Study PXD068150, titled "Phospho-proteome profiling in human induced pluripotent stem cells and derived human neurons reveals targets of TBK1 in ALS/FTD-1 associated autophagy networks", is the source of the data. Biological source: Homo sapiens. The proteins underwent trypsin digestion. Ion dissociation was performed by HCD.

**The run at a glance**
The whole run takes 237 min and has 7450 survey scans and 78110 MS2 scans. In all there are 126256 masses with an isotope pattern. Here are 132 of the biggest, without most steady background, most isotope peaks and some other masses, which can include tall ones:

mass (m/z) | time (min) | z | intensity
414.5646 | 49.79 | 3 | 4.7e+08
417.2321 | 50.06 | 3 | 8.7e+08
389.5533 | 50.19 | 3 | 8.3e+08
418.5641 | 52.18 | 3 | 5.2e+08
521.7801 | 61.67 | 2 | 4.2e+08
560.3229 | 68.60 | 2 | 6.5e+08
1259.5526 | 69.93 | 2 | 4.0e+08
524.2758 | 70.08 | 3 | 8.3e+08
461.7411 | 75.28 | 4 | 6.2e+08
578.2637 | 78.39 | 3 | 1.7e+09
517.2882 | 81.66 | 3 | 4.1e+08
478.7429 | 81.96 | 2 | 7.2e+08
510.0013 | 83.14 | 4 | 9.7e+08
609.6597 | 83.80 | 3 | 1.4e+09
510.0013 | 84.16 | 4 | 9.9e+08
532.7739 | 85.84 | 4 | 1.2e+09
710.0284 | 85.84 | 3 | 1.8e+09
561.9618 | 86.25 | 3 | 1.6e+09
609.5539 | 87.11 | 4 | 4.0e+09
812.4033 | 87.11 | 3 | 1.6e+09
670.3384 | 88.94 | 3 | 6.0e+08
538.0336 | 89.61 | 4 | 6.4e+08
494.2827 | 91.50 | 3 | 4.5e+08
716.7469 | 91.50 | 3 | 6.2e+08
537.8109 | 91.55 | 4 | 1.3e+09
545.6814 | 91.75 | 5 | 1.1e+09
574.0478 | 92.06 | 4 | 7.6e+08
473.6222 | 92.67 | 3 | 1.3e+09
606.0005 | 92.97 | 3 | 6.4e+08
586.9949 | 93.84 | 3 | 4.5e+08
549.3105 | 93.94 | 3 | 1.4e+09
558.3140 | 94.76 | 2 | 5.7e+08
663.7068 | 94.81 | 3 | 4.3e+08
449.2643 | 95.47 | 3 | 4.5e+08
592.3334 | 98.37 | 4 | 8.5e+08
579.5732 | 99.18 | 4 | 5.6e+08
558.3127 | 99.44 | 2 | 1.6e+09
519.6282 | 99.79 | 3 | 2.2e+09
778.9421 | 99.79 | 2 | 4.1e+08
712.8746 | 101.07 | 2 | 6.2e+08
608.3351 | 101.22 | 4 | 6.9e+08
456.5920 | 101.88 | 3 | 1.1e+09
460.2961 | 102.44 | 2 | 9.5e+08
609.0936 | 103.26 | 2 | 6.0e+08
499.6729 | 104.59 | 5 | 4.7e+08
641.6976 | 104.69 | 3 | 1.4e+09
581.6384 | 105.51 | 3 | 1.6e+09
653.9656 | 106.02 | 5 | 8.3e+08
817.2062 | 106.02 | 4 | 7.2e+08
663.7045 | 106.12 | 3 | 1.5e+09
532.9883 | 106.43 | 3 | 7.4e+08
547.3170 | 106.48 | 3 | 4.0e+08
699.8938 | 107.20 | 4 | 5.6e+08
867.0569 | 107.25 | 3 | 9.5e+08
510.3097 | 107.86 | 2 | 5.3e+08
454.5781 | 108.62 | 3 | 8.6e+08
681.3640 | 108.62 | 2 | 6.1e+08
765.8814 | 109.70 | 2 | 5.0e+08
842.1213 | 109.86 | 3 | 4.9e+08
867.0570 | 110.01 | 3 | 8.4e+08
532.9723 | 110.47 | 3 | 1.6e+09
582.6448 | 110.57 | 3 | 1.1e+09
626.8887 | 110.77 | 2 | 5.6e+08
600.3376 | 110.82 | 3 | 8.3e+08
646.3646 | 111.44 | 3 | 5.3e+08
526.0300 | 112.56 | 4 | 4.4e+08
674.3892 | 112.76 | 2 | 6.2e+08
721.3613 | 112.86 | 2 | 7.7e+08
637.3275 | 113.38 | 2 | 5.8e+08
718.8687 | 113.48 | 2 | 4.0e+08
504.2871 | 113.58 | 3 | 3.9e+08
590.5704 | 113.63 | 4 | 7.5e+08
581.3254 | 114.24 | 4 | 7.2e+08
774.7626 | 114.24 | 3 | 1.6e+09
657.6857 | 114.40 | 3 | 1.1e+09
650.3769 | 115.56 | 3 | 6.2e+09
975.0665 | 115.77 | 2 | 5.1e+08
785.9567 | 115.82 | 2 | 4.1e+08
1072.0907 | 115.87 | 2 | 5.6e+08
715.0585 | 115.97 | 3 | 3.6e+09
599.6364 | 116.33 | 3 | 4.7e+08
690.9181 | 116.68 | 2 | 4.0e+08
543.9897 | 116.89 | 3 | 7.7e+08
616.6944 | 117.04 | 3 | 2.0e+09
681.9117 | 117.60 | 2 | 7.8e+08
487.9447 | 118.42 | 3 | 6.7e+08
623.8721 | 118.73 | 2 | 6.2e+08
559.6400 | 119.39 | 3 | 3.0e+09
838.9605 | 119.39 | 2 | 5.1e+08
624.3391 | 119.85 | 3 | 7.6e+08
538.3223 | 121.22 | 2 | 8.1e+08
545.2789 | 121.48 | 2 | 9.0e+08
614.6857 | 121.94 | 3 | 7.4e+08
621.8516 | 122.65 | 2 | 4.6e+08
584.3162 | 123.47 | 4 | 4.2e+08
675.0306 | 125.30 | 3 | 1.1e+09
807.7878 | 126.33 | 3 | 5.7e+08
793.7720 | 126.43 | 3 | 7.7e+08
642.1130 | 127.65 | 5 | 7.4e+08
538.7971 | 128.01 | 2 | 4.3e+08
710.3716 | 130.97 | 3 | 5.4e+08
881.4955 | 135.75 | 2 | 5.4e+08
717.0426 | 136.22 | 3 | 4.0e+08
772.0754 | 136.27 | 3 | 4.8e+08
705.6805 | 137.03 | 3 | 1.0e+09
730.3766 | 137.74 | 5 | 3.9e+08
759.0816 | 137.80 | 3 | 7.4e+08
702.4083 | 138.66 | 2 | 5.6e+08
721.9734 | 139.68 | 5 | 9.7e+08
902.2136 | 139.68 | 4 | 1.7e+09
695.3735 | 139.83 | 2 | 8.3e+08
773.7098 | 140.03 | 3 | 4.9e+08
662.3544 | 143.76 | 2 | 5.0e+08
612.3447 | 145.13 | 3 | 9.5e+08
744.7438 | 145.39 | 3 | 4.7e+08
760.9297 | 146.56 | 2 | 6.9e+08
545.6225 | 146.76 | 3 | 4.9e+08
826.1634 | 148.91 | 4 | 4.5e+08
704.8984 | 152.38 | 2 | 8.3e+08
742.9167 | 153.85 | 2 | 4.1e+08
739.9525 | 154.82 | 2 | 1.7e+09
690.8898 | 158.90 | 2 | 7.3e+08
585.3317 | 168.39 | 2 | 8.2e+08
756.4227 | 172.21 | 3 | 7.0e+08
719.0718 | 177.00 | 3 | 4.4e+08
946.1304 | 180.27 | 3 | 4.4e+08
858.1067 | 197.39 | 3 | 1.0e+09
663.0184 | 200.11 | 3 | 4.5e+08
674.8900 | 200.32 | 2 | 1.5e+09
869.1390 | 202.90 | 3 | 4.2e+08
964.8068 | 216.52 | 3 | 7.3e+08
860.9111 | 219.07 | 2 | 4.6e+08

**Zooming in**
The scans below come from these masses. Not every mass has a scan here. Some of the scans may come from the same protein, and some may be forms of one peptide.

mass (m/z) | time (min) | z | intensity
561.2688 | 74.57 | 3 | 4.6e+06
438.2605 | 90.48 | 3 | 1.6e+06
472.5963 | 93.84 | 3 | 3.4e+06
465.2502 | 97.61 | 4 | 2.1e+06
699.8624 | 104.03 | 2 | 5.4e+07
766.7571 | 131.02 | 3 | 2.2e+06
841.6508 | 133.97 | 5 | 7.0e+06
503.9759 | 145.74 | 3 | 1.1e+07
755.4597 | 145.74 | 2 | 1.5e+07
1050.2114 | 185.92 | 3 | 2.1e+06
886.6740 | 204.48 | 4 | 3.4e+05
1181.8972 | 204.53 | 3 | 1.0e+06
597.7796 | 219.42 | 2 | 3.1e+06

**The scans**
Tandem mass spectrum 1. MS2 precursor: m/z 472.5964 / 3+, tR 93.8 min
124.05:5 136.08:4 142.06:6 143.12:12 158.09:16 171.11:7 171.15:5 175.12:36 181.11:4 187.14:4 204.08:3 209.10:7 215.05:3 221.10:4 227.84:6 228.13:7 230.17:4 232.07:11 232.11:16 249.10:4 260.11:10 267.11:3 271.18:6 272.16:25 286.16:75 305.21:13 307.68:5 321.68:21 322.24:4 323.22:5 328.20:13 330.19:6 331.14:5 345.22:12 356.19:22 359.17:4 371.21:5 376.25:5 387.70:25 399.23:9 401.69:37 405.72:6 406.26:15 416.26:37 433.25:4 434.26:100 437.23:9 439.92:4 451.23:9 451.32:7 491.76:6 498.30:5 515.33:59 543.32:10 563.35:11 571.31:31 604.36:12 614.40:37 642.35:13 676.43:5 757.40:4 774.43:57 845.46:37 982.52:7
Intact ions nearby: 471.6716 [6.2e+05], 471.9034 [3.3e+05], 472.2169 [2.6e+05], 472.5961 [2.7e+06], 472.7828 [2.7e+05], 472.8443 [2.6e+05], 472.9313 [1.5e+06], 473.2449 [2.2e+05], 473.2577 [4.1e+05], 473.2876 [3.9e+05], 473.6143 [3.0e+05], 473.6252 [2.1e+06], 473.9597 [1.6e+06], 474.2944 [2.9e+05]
Annotation: 175.12 y1 +R, 345.22 y3 +GL, 416.26 y4 +A, 515.33 y5 +V, 614.40 y6 +V, 774.43 y7 +C(+57.02), 845.46 y8 +A, 982.52 y9 +H, 491.76 y9^2+, 434.26 b1 +(+304.21)-E, 571.31 b2 +H, 286.16 b2^2+, 642.35 b3 +A, 321.68 b3^2+, 401.69 b4^2+ +C(+57.02), 451.23 b5^2+ +V, 158.09 y1-NH3, 271.18 y2-NH3, 328.20 y3-NH3, 399.23 y4-NH3, 498.30 y5-NH3, 757.40 y7-NH3, 406.26 a1, 543.32 a2, 143.12 int. VA-CO, 171.11 int. VA, 181.11 int. HA-CO, 204.08 int. AC(+57.02)-CO, 209.10 int. HA, 228.13 int. VAG, 232.07 int. AC(+57.02), 232.11 int. C(+57.02)V-CO, 260.11 int. C(+57.02)V, 331.14 int. AC(+57.02)V, 359.17 int. C(+57.02)VV, 305.21 cleaved tag
ID: (+304.21)-EHAC(+57.02)VVAGLR 0.99
Protein: Prostamide/prostaglandin F synthase (PRXL2B, Q8TBF2)

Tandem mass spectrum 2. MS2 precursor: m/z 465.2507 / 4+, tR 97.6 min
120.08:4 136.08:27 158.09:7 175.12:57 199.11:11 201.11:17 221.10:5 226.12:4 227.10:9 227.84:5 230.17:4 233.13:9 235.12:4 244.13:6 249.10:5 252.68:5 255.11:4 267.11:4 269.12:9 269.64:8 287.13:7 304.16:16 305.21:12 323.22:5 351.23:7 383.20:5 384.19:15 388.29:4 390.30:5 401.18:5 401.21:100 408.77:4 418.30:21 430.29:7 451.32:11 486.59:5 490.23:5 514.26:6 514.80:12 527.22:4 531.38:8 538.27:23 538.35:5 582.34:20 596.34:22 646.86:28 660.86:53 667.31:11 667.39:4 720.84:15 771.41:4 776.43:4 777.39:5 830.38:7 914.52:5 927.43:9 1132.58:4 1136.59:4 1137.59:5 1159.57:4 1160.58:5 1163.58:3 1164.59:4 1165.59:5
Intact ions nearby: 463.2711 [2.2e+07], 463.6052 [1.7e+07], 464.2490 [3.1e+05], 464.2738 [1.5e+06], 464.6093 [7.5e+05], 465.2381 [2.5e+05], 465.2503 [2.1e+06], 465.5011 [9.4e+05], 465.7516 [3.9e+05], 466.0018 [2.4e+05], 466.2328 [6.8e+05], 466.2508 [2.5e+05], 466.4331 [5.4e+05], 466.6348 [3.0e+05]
Annotation: 175.12 y1 +R, 304.16 y2 +E, 401.21 y3 +P, 201.11 y3^2+, 538.27 y4 +H, 269.64 y4^2+, 667.31 y5 +E, 830.38 y6 +Y, 927.43 y7 +P, 720.84 y11^2+, 418.30 b1 +(+304.21)-L, 531.38 b2 +I, 408.77 b4^2+ +ER, 514.80 b6^2+ +DP, 596.34 b7^2+ +Y, 660.86 b8^2+ +E, 486.59 b9^3+ +H, 158.09 y1-NH3, 287.13 y2-NH3, 383.20 y3-H2O, 384.19 y3-NH3, 914.52 b5-NH3, 390.30 a1, 199.11 int. PE-CO, 227.10 int. PE, 235.12 int. HP, 249.10 int. EH-H2O, 267.11 int. EH, 401.18 int. ERD, 514.26 int. IERD, 527.22 int. PYEH, 136.08 imm(Y), 305.21 cleaved tag
ID: (+304.21)-LIERDPYEHPER 0.99
Protein: Tyrosine-protein phosphatase non-receptor type 23 (PTPN23, Q9H3S7)

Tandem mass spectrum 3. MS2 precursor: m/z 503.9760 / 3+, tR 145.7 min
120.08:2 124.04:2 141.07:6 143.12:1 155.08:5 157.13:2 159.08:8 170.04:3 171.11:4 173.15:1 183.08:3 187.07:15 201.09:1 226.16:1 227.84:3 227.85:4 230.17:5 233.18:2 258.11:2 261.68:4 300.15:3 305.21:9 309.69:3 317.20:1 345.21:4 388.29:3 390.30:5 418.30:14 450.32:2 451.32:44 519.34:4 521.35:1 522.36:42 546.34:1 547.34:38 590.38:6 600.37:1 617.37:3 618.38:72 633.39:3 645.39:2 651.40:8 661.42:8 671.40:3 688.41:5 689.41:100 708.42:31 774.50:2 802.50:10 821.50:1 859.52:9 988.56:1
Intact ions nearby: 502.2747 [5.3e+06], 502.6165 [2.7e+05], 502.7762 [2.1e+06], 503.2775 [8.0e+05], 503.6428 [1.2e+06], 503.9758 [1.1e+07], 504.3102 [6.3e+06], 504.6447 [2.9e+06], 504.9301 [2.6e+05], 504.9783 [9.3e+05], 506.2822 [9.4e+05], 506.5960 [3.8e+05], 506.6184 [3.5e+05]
Annotation: 451.32 y1 +K(+304.21), 226.16 y1^2+, 522.36 y2 +A, 261.68 y2^2+, 651.40 y3 +E, 708.42 y4 +G, 821.50 y5 +L, 418.30 b1 +(+304.21)-L, 547.34 b2 +E, 618.38 b3 +A, 689.41 b4 +A, 802.50 b5 +L, 859.52 b6 +G, 988.56 b7 +E, 633.39 y3-H2O, 317.20 y3-H2O^2+, 600.37 b3-H2O, 671.40 b4-H2O, 390.30 a1, 519.34 a2, 590.38 a3, 661.42 a4, 774.50 a5, 143.12 int. LG-CO, 159.08 int. GE-CO, 171.11 int. LG, 183.08 int. EA-H2O, 187.07 int. GE, 201.09 int. EA, 258.11 int. GEA, 300.15 int. LGE, 305.21 cleaved tag
ID: (+304.21)-LEAALGEAK(+304.21) 0.99
Protein: Prelamin-A/C (LMNA, P02545)

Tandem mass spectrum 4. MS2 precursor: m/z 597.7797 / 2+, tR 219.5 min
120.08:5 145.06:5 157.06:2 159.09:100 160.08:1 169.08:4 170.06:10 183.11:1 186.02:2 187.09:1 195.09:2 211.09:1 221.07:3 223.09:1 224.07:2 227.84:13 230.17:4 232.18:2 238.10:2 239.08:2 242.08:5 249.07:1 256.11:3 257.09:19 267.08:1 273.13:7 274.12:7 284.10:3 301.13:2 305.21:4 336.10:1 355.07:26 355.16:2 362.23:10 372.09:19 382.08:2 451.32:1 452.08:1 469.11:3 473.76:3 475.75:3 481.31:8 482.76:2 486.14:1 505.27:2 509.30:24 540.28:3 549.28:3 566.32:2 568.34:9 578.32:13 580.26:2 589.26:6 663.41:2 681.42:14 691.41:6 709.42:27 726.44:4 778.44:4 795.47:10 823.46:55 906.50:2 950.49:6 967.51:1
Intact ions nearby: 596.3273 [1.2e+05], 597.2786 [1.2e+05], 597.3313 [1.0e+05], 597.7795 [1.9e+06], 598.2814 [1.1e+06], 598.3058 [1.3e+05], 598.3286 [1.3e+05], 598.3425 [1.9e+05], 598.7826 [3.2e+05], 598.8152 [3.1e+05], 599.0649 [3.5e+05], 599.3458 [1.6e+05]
Annotation: 186.02 y1 +S(+79.97), 372.09 y2 +W, 486.14 y3 +N, 362.23 b1 +(+304.21)-G, 509.30 b2 +F, 709.42 b4 +SL, 823.46 b5 +N, 274.12 y2-H3PO4, 469.11 y3-NH3, 578.32 b3-H2O, 691.41 b4-H2O, 481.31 a2, 568.34 a3, 681.42 a4, 795.47 a5, 589.26 p-NH3^2+, 273.13 int. NW-CO, 301.13 int. NW, 120.08 imm(F), 159.09 imm(W), 305.21 cleaved tag
ID: (+304.21)-GFSLNWS(+79.97) 0.99
Protein: [F-actin]-monooxygenase MICAL3 (MICAL3, Q7RTP6)

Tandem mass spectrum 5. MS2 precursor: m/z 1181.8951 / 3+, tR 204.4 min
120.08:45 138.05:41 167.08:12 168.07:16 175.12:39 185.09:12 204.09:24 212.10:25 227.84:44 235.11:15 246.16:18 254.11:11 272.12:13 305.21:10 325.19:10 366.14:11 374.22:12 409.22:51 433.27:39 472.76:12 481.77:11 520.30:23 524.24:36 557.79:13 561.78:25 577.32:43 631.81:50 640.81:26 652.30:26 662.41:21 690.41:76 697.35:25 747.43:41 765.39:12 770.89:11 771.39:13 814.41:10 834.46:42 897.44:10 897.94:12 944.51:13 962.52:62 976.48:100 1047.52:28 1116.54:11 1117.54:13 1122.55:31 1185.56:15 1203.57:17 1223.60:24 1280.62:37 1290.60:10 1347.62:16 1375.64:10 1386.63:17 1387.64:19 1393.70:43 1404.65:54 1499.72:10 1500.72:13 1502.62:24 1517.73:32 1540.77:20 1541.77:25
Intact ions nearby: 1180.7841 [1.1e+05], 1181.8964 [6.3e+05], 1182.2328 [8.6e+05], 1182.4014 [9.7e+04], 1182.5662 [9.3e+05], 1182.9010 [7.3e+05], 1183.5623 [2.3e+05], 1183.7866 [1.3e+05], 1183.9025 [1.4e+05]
Annotation: 175.12 y1 +R, 246.16 y2 +A, 409.22 y3 +Y, 524.24 y4 +D, 652.30 y5 +Q, 765.39 y6 +L, 976.48 y8 +PN, 1047.52 y9 +A, 1502.62 y14, 433.27 b1 +(+304.21)-Q, 520.30 b2 +S, 577.32 b3 +G, 690.41 b4 +L, 747.43 b5 +G, 834.46 b6 +S, 962.52 b7 +Q, 1122.55 b8 +C(+57.02), 1223.60 b9 +T, 1280.62 b10 +G, 1393.70 b11 +L, 1540.77 b12 +F, 254.11 y4-NH3^2+, 1116.54 y10-H3PO4, 1203.57 y11-H3PO4, 1290.60 y12-H3PO4, 1347.62 y13-H3PO4, 1404.65 y14-H3PO4, 1517.73 y15-H3PO4, 944.51 b7-H2O, 662.41 a4, 212.10 int. PN, 235.11 int. FS, 325.19 int. PNL, 120.08 imm(F), 305.21 cleaved tag, 1117.54 y10-H3PO4 isotope, 1541.77 b12 isotope
ID: (+304.21)-QSGLGSQC(+57.02)TGLFSTTVLGGSSS(+79.97)APNLQDYAR 0.85; or (+304.21)-QSGLGSQC(+57.02)TGLFSTTVLGGSS(+79.97)SAPNLQDYAR 0.10
Protein: Inositol hexakisphosphate and diphosphoinositol-pentakisphosphate kinase 1 (PPIP5K1, Q6PFW1)

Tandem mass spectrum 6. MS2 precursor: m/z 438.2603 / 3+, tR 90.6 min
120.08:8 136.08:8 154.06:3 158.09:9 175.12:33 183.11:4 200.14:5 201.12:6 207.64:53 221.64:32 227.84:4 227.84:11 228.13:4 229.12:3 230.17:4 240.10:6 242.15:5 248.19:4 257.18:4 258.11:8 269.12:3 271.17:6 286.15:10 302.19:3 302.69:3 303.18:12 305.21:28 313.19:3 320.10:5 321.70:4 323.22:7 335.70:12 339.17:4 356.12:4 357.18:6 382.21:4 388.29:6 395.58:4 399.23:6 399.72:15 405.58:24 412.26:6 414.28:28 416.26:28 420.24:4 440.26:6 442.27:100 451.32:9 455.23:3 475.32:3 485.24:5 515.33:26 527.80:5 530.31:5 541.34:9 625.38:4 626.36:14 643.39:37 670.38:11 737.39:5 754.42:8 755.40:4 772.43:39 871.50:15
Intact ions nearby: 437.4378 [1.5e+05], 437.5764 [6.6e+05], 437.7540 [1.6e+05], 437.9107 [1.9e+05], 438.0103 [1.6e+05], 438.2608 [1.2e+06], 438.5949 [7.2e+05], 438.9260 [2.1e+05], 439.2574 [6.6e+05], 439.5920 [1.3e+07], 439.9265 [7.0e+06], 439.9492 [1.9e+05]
Annotation: 175.12 y1 +R, 303.18 y2 +Q, 416.26 y3 +L, 515.33 y4 +V, 643.39 y5 +Q, 772.43 y6 +E, 871.50 y7 +V, 442.27 b1 +(+304.21)-H, 221.64 b1^2+, 541.34 b2 +V, 271.17 b2^2+, 670.38 b3 +E, 335.70 b3^2+, 399.72 b4^2+ +Q, 158.09 y1-NH3, 286.15 y2-NH3, 399.23 y3-NH3, 626.36 y5-NH3, 754.42 y6-H2O, 755.40 y6-NH3, 414.28 a1, 200.14 int. QV-CO, 201.12 int. VE-CO, 228.13 int. QV, 229.12 int. VE, 240.10 int. EQ-H2O, 242.15 int. LQ, 258.11 int. EQ, 339.17 int. VEQ-H2O, 357.18 int. VEQ, 305.21 cleaved tag
ID: (+304.21)-HVEQVLQR 0.99
Protein: Tyrosine-protein phosphatase non-receptor type 23 (PTPN23, Q9H3S7)

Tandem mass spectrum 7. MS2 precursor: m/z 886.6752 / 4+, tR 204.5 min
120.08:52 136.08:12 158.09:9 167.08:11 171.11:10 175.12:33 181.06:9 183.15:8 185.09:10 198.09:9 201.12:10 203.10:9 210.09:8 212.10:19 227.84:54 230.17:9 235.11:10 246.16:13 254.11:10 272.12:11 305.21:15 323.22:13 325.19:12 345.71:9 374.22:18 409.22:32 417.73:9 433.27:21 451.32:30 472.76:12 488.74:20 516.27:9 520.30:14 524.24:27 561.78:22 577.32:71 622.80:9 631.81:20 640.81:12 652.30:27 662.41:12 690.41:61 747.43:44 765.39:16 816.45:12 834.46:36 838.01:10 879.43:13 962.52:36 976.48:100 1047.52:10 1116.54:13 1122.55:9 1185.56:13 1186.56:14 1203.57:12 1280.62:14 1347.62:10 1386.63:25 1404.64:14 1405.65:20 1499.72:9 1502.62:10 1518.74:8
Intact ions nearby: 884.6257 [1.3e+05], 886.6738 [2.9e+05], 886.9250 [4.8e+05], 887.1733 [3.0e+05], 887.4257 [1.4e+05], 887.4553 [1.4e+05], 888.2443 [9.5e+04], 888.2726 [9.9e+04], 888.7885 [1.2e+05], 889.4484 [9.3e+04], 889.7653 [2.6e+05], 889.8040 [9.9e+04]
The same neutral mass as scan 5, at another charge and at about the same time. The peaks in common include scan 5's y2, y3, y4, y5, y6, y8, y9 and y14.
Annotation: 175.12 y1 +R, 246.16 y2 +A, 409.22 y3 +Y, 524.24 y4 +D, 652.30 y5 +Q, 765.39 y6 +L, 879.43 y7 +N, 976.48 y8 +P, 488.74 y8^2+, 1047.52 y9 +A, 1502.62 y14, 433.27 b1 +(+304.21)-Q, 520.30 b2 +S, 577.32 b3 +G, 690.41 b4 +L, 747.43 b5 +G, 834.46 b6 +S, 962.52 b7 +Q, 1122.55 b8 +C(+57.02), 1280.62 b10 +TG, 158.09 y1-NH3, 254.11 y4-NH3^2+, 1116.54 y10-H3PO4, 1203.57 y11-H3PO4, 1347.62 y13-H3PO4, 1404.64 y14-H3PO4, 816.45 b6-H2O, 662.41 a4, 171.11 int. GL, 185.09 int. TT-H2O, 201.12 int. TV, 203.10 int. TT, 212.10 int. PN, 235.11 int. FS, 325.19 int. PNL, 120.08 imm(F), 136.08 imm(Y), 305.21 cleaved tag, 1405.65 y14-H3PO4 isotope
ID: (+304.21)-QSGLGSQC(+57.02)TGLFSTTVLGGSSS(+79.97)APNLQDYAR 0.90; or (+304.21)-QSGLGSQC(+57.02)TGLFSTTVLGGSS(+79.97)SAPNLQDYAR 0.05
Protein: Inositol hexakisphosphate and diphosphoinositol-pentakisphosphate kinase 1 (PPIP5K1, Q6PFW1)

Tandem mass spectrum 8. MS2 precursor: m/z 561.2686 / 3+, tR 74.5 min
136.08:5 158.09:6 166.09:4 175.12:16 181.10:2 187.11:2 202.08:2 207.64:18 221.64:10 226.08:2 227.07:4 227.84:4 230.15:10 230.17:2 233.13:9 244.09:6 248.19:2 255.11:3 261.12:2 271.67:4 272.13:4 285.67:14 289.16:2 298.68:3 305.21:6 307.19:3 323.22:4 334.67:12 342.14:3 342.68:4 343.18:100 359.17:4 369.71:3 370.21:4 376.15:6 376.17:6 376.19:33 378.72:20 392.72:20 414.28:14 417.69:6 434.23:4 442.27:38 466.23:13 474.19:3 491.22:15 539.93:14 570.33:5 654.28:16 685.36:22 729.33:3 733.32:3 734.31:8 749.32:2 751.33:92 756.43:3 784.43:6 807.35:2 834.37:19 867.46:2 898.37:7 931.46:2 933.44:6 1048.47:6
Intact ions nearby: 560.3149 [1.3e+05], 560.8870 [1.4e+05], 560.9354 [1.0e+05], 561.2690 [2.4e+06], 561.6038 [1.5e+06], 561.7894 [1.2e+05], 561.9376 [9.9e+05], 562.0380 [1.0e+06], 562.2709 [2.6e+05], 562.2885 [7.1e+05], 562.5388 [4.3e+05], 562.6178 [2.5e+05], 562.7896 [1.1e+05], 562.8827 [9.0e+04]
Annotation: 175.12 y1 +R, 289.16 y2 +N, 376.19 y3 +S, 491.22 y4 +D, 654.28 y5 +Y, 751.33 y6 +P, 376.17 y6^2+, 898.37 y7 +M(+15.99), 442.27 b1 +(+304.21)-H, 221.64 b1^2+, 570.33 b2 +Q, 285.67 b2^2+, 685.36 b3 +D, 343.18 b3^2+, 784.43 b4 +V, 392.72 b4^2+, 931.46 b5 +M(+15.99), 466.23 b5^2+, 158.09 y1-NH3, 272.13 y2-NH3, 359.17 y3-NH3, 474.19 y4-NH3, 733.32 y6-H2O, 734.31 y6-NH3, 834.37 y7-CH4SO, 933.44 y8-CH4SO, 1048.47 y9-CH4SO, 334.67 b3-NH3^2+, 867.46 b5-CH4SO, 414.28 a1, 756.43 a4, 539.93 p-CH4SO^3+, 202.08 int. SN, 233.13 int. PY-CO, 244.09 int. QD, 261.12 int. PY, 376.15 int. PYD, 136.08 imm(Y), 305.21 cleaved tag
ID: (+304.21)-HQDVM(+15.99)PYDSNR 0.99
Protein: Tyrosine-protein phosphatase non-receptor type 23 (PTPN23, Q9H3S7)

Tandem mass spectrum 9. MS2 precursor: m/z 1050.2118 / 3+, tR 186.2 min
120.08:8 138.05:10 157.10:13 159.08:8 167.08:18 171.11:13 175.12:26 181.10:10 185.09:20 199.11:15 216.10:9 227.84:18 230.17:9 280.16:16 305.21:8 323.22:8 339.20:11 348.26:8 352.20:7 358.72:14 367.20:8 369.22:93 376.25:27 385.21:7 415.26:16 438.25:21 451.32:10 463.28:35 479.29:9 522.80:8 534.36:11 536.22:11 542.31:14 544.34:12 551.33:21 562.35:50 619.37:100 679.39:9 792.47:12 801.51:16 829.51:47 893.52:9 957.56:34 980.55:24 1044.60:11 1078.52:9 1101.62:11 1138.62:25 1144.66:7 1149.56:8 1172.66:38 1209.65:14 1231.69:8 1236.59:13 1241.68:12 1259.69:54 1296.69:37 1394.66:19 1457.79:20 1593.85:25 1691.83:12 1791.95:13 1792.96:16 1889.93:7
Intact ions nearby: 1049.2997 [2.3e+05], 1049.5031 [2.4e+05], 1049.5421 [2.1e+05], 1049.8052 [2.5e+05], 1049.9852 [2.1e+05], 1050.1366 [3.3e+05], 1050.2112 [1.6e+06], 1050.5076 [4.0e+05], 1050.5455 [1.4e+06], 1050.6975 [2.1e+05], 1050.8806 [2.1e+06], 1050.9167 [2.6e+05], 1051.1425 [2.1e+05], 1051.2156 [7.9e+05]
Annotation: 175.12 y1 +R, 369.22 y3 +PP, 536.22 y4 +S(+79.97), 1078.52 y9, 1149.56 y10 +A, 1236.59 y11 +S, 1394.66 y13 +SA, 1691.83 y16 +PSI, 1889.93 y18 +PT, 376.25 b1 +(+304.21)-A, 463.28 b2 +S, 562.35 b3 +V, 619.37 b4 +G, 829.51 b6 +PL, 957.56 b7 +Q, 1044.60 b8 +S, 1101.62 b9 +G, 1172.66 b10 +A, 1259.69 b11 +S, 1457.79 b13 +PT, 352.20 y3-NH3, 438.25 y4-H3PO4, 551.33 y5-H3PO4, 679.39 y6-H3PO4, 792.47 y7-H3PO4, 893.52 y8-H3PO4, 980.55 y9-H3PO4, 1138.62 y11-H3PO4, 1209.65 y12-H3PO4, 1296.69 y13-H3PO4, 1593.85 y16-H3PO4, 1791.95 y18-H3PO4, 544.34 b3-H2O, 1241.68 b11-H2O, 348.26 a1, 534.36 a3, 801.51 a6, 1144.66 a10, 1231.69 a11, 157.10 int. VG, 159.08 int. AS, 167.08 int. SP-H2O, 171.11 int. PT-CO, 181.10 int. PT-H2O, 185.09 int. SP, 199.11 int. PT, 216.10 int. QS, 339.20 int. PLQ, 385.21 int. PSIS, 305.21 cleaved tag, 1792.96 y18-H3PO4 isotope
ID: (+304.21)-ASVGPLQSGASPTPSISASASTLQLS(+79.97)PPR 0.99
Protein: Zinc finger protein 280D (ZNF280D, Q6N043)

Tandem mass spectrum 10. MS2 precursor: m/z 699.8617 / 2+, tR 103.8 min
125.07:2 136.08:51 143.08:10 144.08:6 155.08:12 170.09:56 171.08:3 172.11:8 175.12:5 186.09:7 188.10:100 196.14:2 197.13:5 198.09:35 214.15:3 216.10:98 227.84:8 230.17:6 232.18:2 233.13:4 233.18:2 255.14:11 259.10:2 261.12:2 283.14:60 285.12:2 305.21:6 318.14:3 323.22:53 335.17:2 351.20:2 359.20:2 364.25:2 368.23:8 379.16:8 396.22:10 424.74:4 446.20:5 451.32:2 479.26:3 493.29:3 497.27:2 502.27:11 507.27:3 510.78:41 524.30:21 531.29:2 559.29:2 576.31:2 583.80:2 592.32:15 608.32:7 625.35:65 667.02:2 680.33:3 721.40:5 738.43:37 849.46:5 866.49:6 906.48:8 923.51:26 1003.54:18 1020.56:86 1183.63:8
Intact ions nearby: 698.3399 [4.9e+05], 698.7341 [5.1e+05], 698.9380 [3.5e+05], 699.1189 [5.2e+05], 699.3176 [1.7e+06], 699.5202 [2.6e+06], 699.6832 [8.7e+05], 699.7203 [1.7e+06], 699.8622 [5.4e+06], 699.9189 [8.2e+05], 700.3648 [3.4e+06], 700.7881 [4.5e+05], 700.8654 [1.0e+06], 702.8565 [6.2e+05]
Annotation: no ion series assigned
ID: not identified

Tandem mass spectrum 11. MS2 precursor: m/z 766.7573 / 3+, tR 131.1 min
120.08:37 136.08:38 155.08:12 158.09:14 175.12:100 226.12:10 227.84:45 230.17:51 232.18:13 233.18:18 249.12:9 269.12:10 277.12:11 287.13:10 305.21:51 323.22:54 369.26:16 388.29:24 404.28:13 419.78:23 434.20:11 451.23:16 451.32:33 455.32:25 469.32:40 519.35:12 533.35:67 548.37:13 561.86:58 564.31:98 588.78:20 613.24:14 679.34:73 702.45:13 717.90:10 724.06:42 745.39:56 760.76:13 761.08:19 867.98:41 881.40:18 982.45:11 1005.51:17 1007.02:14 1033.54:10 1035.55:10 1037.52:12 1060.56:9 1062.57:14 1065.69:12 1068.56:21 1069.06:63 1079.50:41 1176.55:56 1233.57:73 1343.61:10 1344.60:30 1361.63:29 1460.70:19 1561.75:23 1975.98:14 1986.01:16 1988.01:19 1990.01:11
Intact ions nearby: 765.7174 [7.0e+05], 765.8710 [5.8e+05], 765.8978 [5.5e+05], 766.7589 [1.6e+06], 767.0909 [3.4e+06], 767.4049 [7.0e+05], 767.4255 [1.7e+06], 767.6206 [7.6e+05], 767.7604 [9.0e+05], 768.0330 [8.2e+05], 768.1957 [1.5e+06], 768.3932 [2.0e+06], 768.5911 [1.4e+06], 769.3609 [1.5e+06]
Annotation: 175.12 y1 +R, 451.23 y3 +FE, 226.12 y3^2+, 564.31 y4 +I, 679.34 y5 +D, 881.40 y7 +SD, 982.45 y8 +T, 1079.50 y9 +P, 1176.55 y10 +P, 588.78 y10^2+, 1233.57 y11 +G, 1361.63 y12 +Q, 1460.70 y13 +V, 1561.75 y14 +T, 369.26 b1^2+ +(+304.21)-K(+304.21), 419.78 b2^2+ +T, 469.32 b3^2+ +V, 1065.69 b4 +Q, 533.35 b4^2+, 561.86 b5^2+ +G, 867.98 b11^2+, 1062.57 b14^2+ +IFE, 158.09 y1-NH3, 287.13 y2-NH3, 434.20 y3-NH3, 1343.61 y12-H2O, 1344.60 y12-NH3, 760.76 p-H2O^3+, 761.08 p-NH3^3+, 155.08 int. GP, 249.12 int. FE-CO, 277.12 int. FE, 613.24 int. PPTSDD, 120.08 imm(F), 305.21 cleaved tag
ID: (+304.21)-K(+304.21)TVQGPPTSDDIFER 0.99
Protein: Ornithine aminotransferase, mitochondrial (OAT, P04181)

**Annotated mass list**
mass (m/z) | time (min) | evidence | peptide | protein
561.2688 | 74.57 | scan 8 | (+304.21)-HQDVM(+15.99)PYDSNR | PTPN23
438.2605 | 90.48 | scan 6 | (+304.21)-HVEQVLQR | PTPN23
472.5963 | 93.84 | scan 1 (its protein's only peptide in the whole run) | (+304.21)-EHAC(+57.02)VVAGLR | PRXL2B (rests on one peptide)
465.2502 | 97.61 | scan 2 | (+304.21)-LIERDPYEHPER | PTPN23
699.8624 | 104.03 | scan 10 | not assigned | -
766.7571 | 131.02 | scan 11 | (+304.21)-K(+304.21)TVQGPPTSDDIFER | OAT
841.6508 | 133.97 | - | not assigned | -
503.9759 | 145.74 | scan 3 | (+304.21)-LEAALGEAK(+304.21) | LMNA
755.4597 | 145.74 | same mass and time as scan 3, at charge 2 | (+304.21)-LEAALGEAK(+304.21) | LMNA
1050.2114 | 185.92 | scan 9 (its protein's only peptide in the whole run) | (+304.21)-ASVGPLQSGASPTPSISASASTLQLS(+79.97)PPR | ZNF280D (rests on one peptide)
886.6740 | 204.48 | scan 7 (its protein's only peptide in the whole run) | (+304.21)-QSGLGSQC(+57.02)TGLFSTTVLGGSSS(+79.97)APNLQDYAR (site uncertain) | PPIP5K1 (rests on one peptide)
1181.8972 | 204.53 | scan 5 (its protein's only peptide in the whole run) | (+304.21)-QSGLGSQC(+57.02)TGLFSTTVLGGSSS(+79.97)APNLQDYAR (site uncertain) | PPIP5K1 (rests on one peptide)
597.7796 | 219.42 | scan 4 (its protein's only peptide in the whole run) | (+304.21)-GFSLNWS(+79.97) | MICAL3 (rests on one peptide)

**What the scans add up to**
- Scans 2, 6 and 8: 3 peptides of Tyrosine-protein phosphatase non-receptor type 23 (PTPN23, Q9H3S7). These scans cover residues 1159-1170, 1223-1233 and 1452-1459 of its 1636 residues.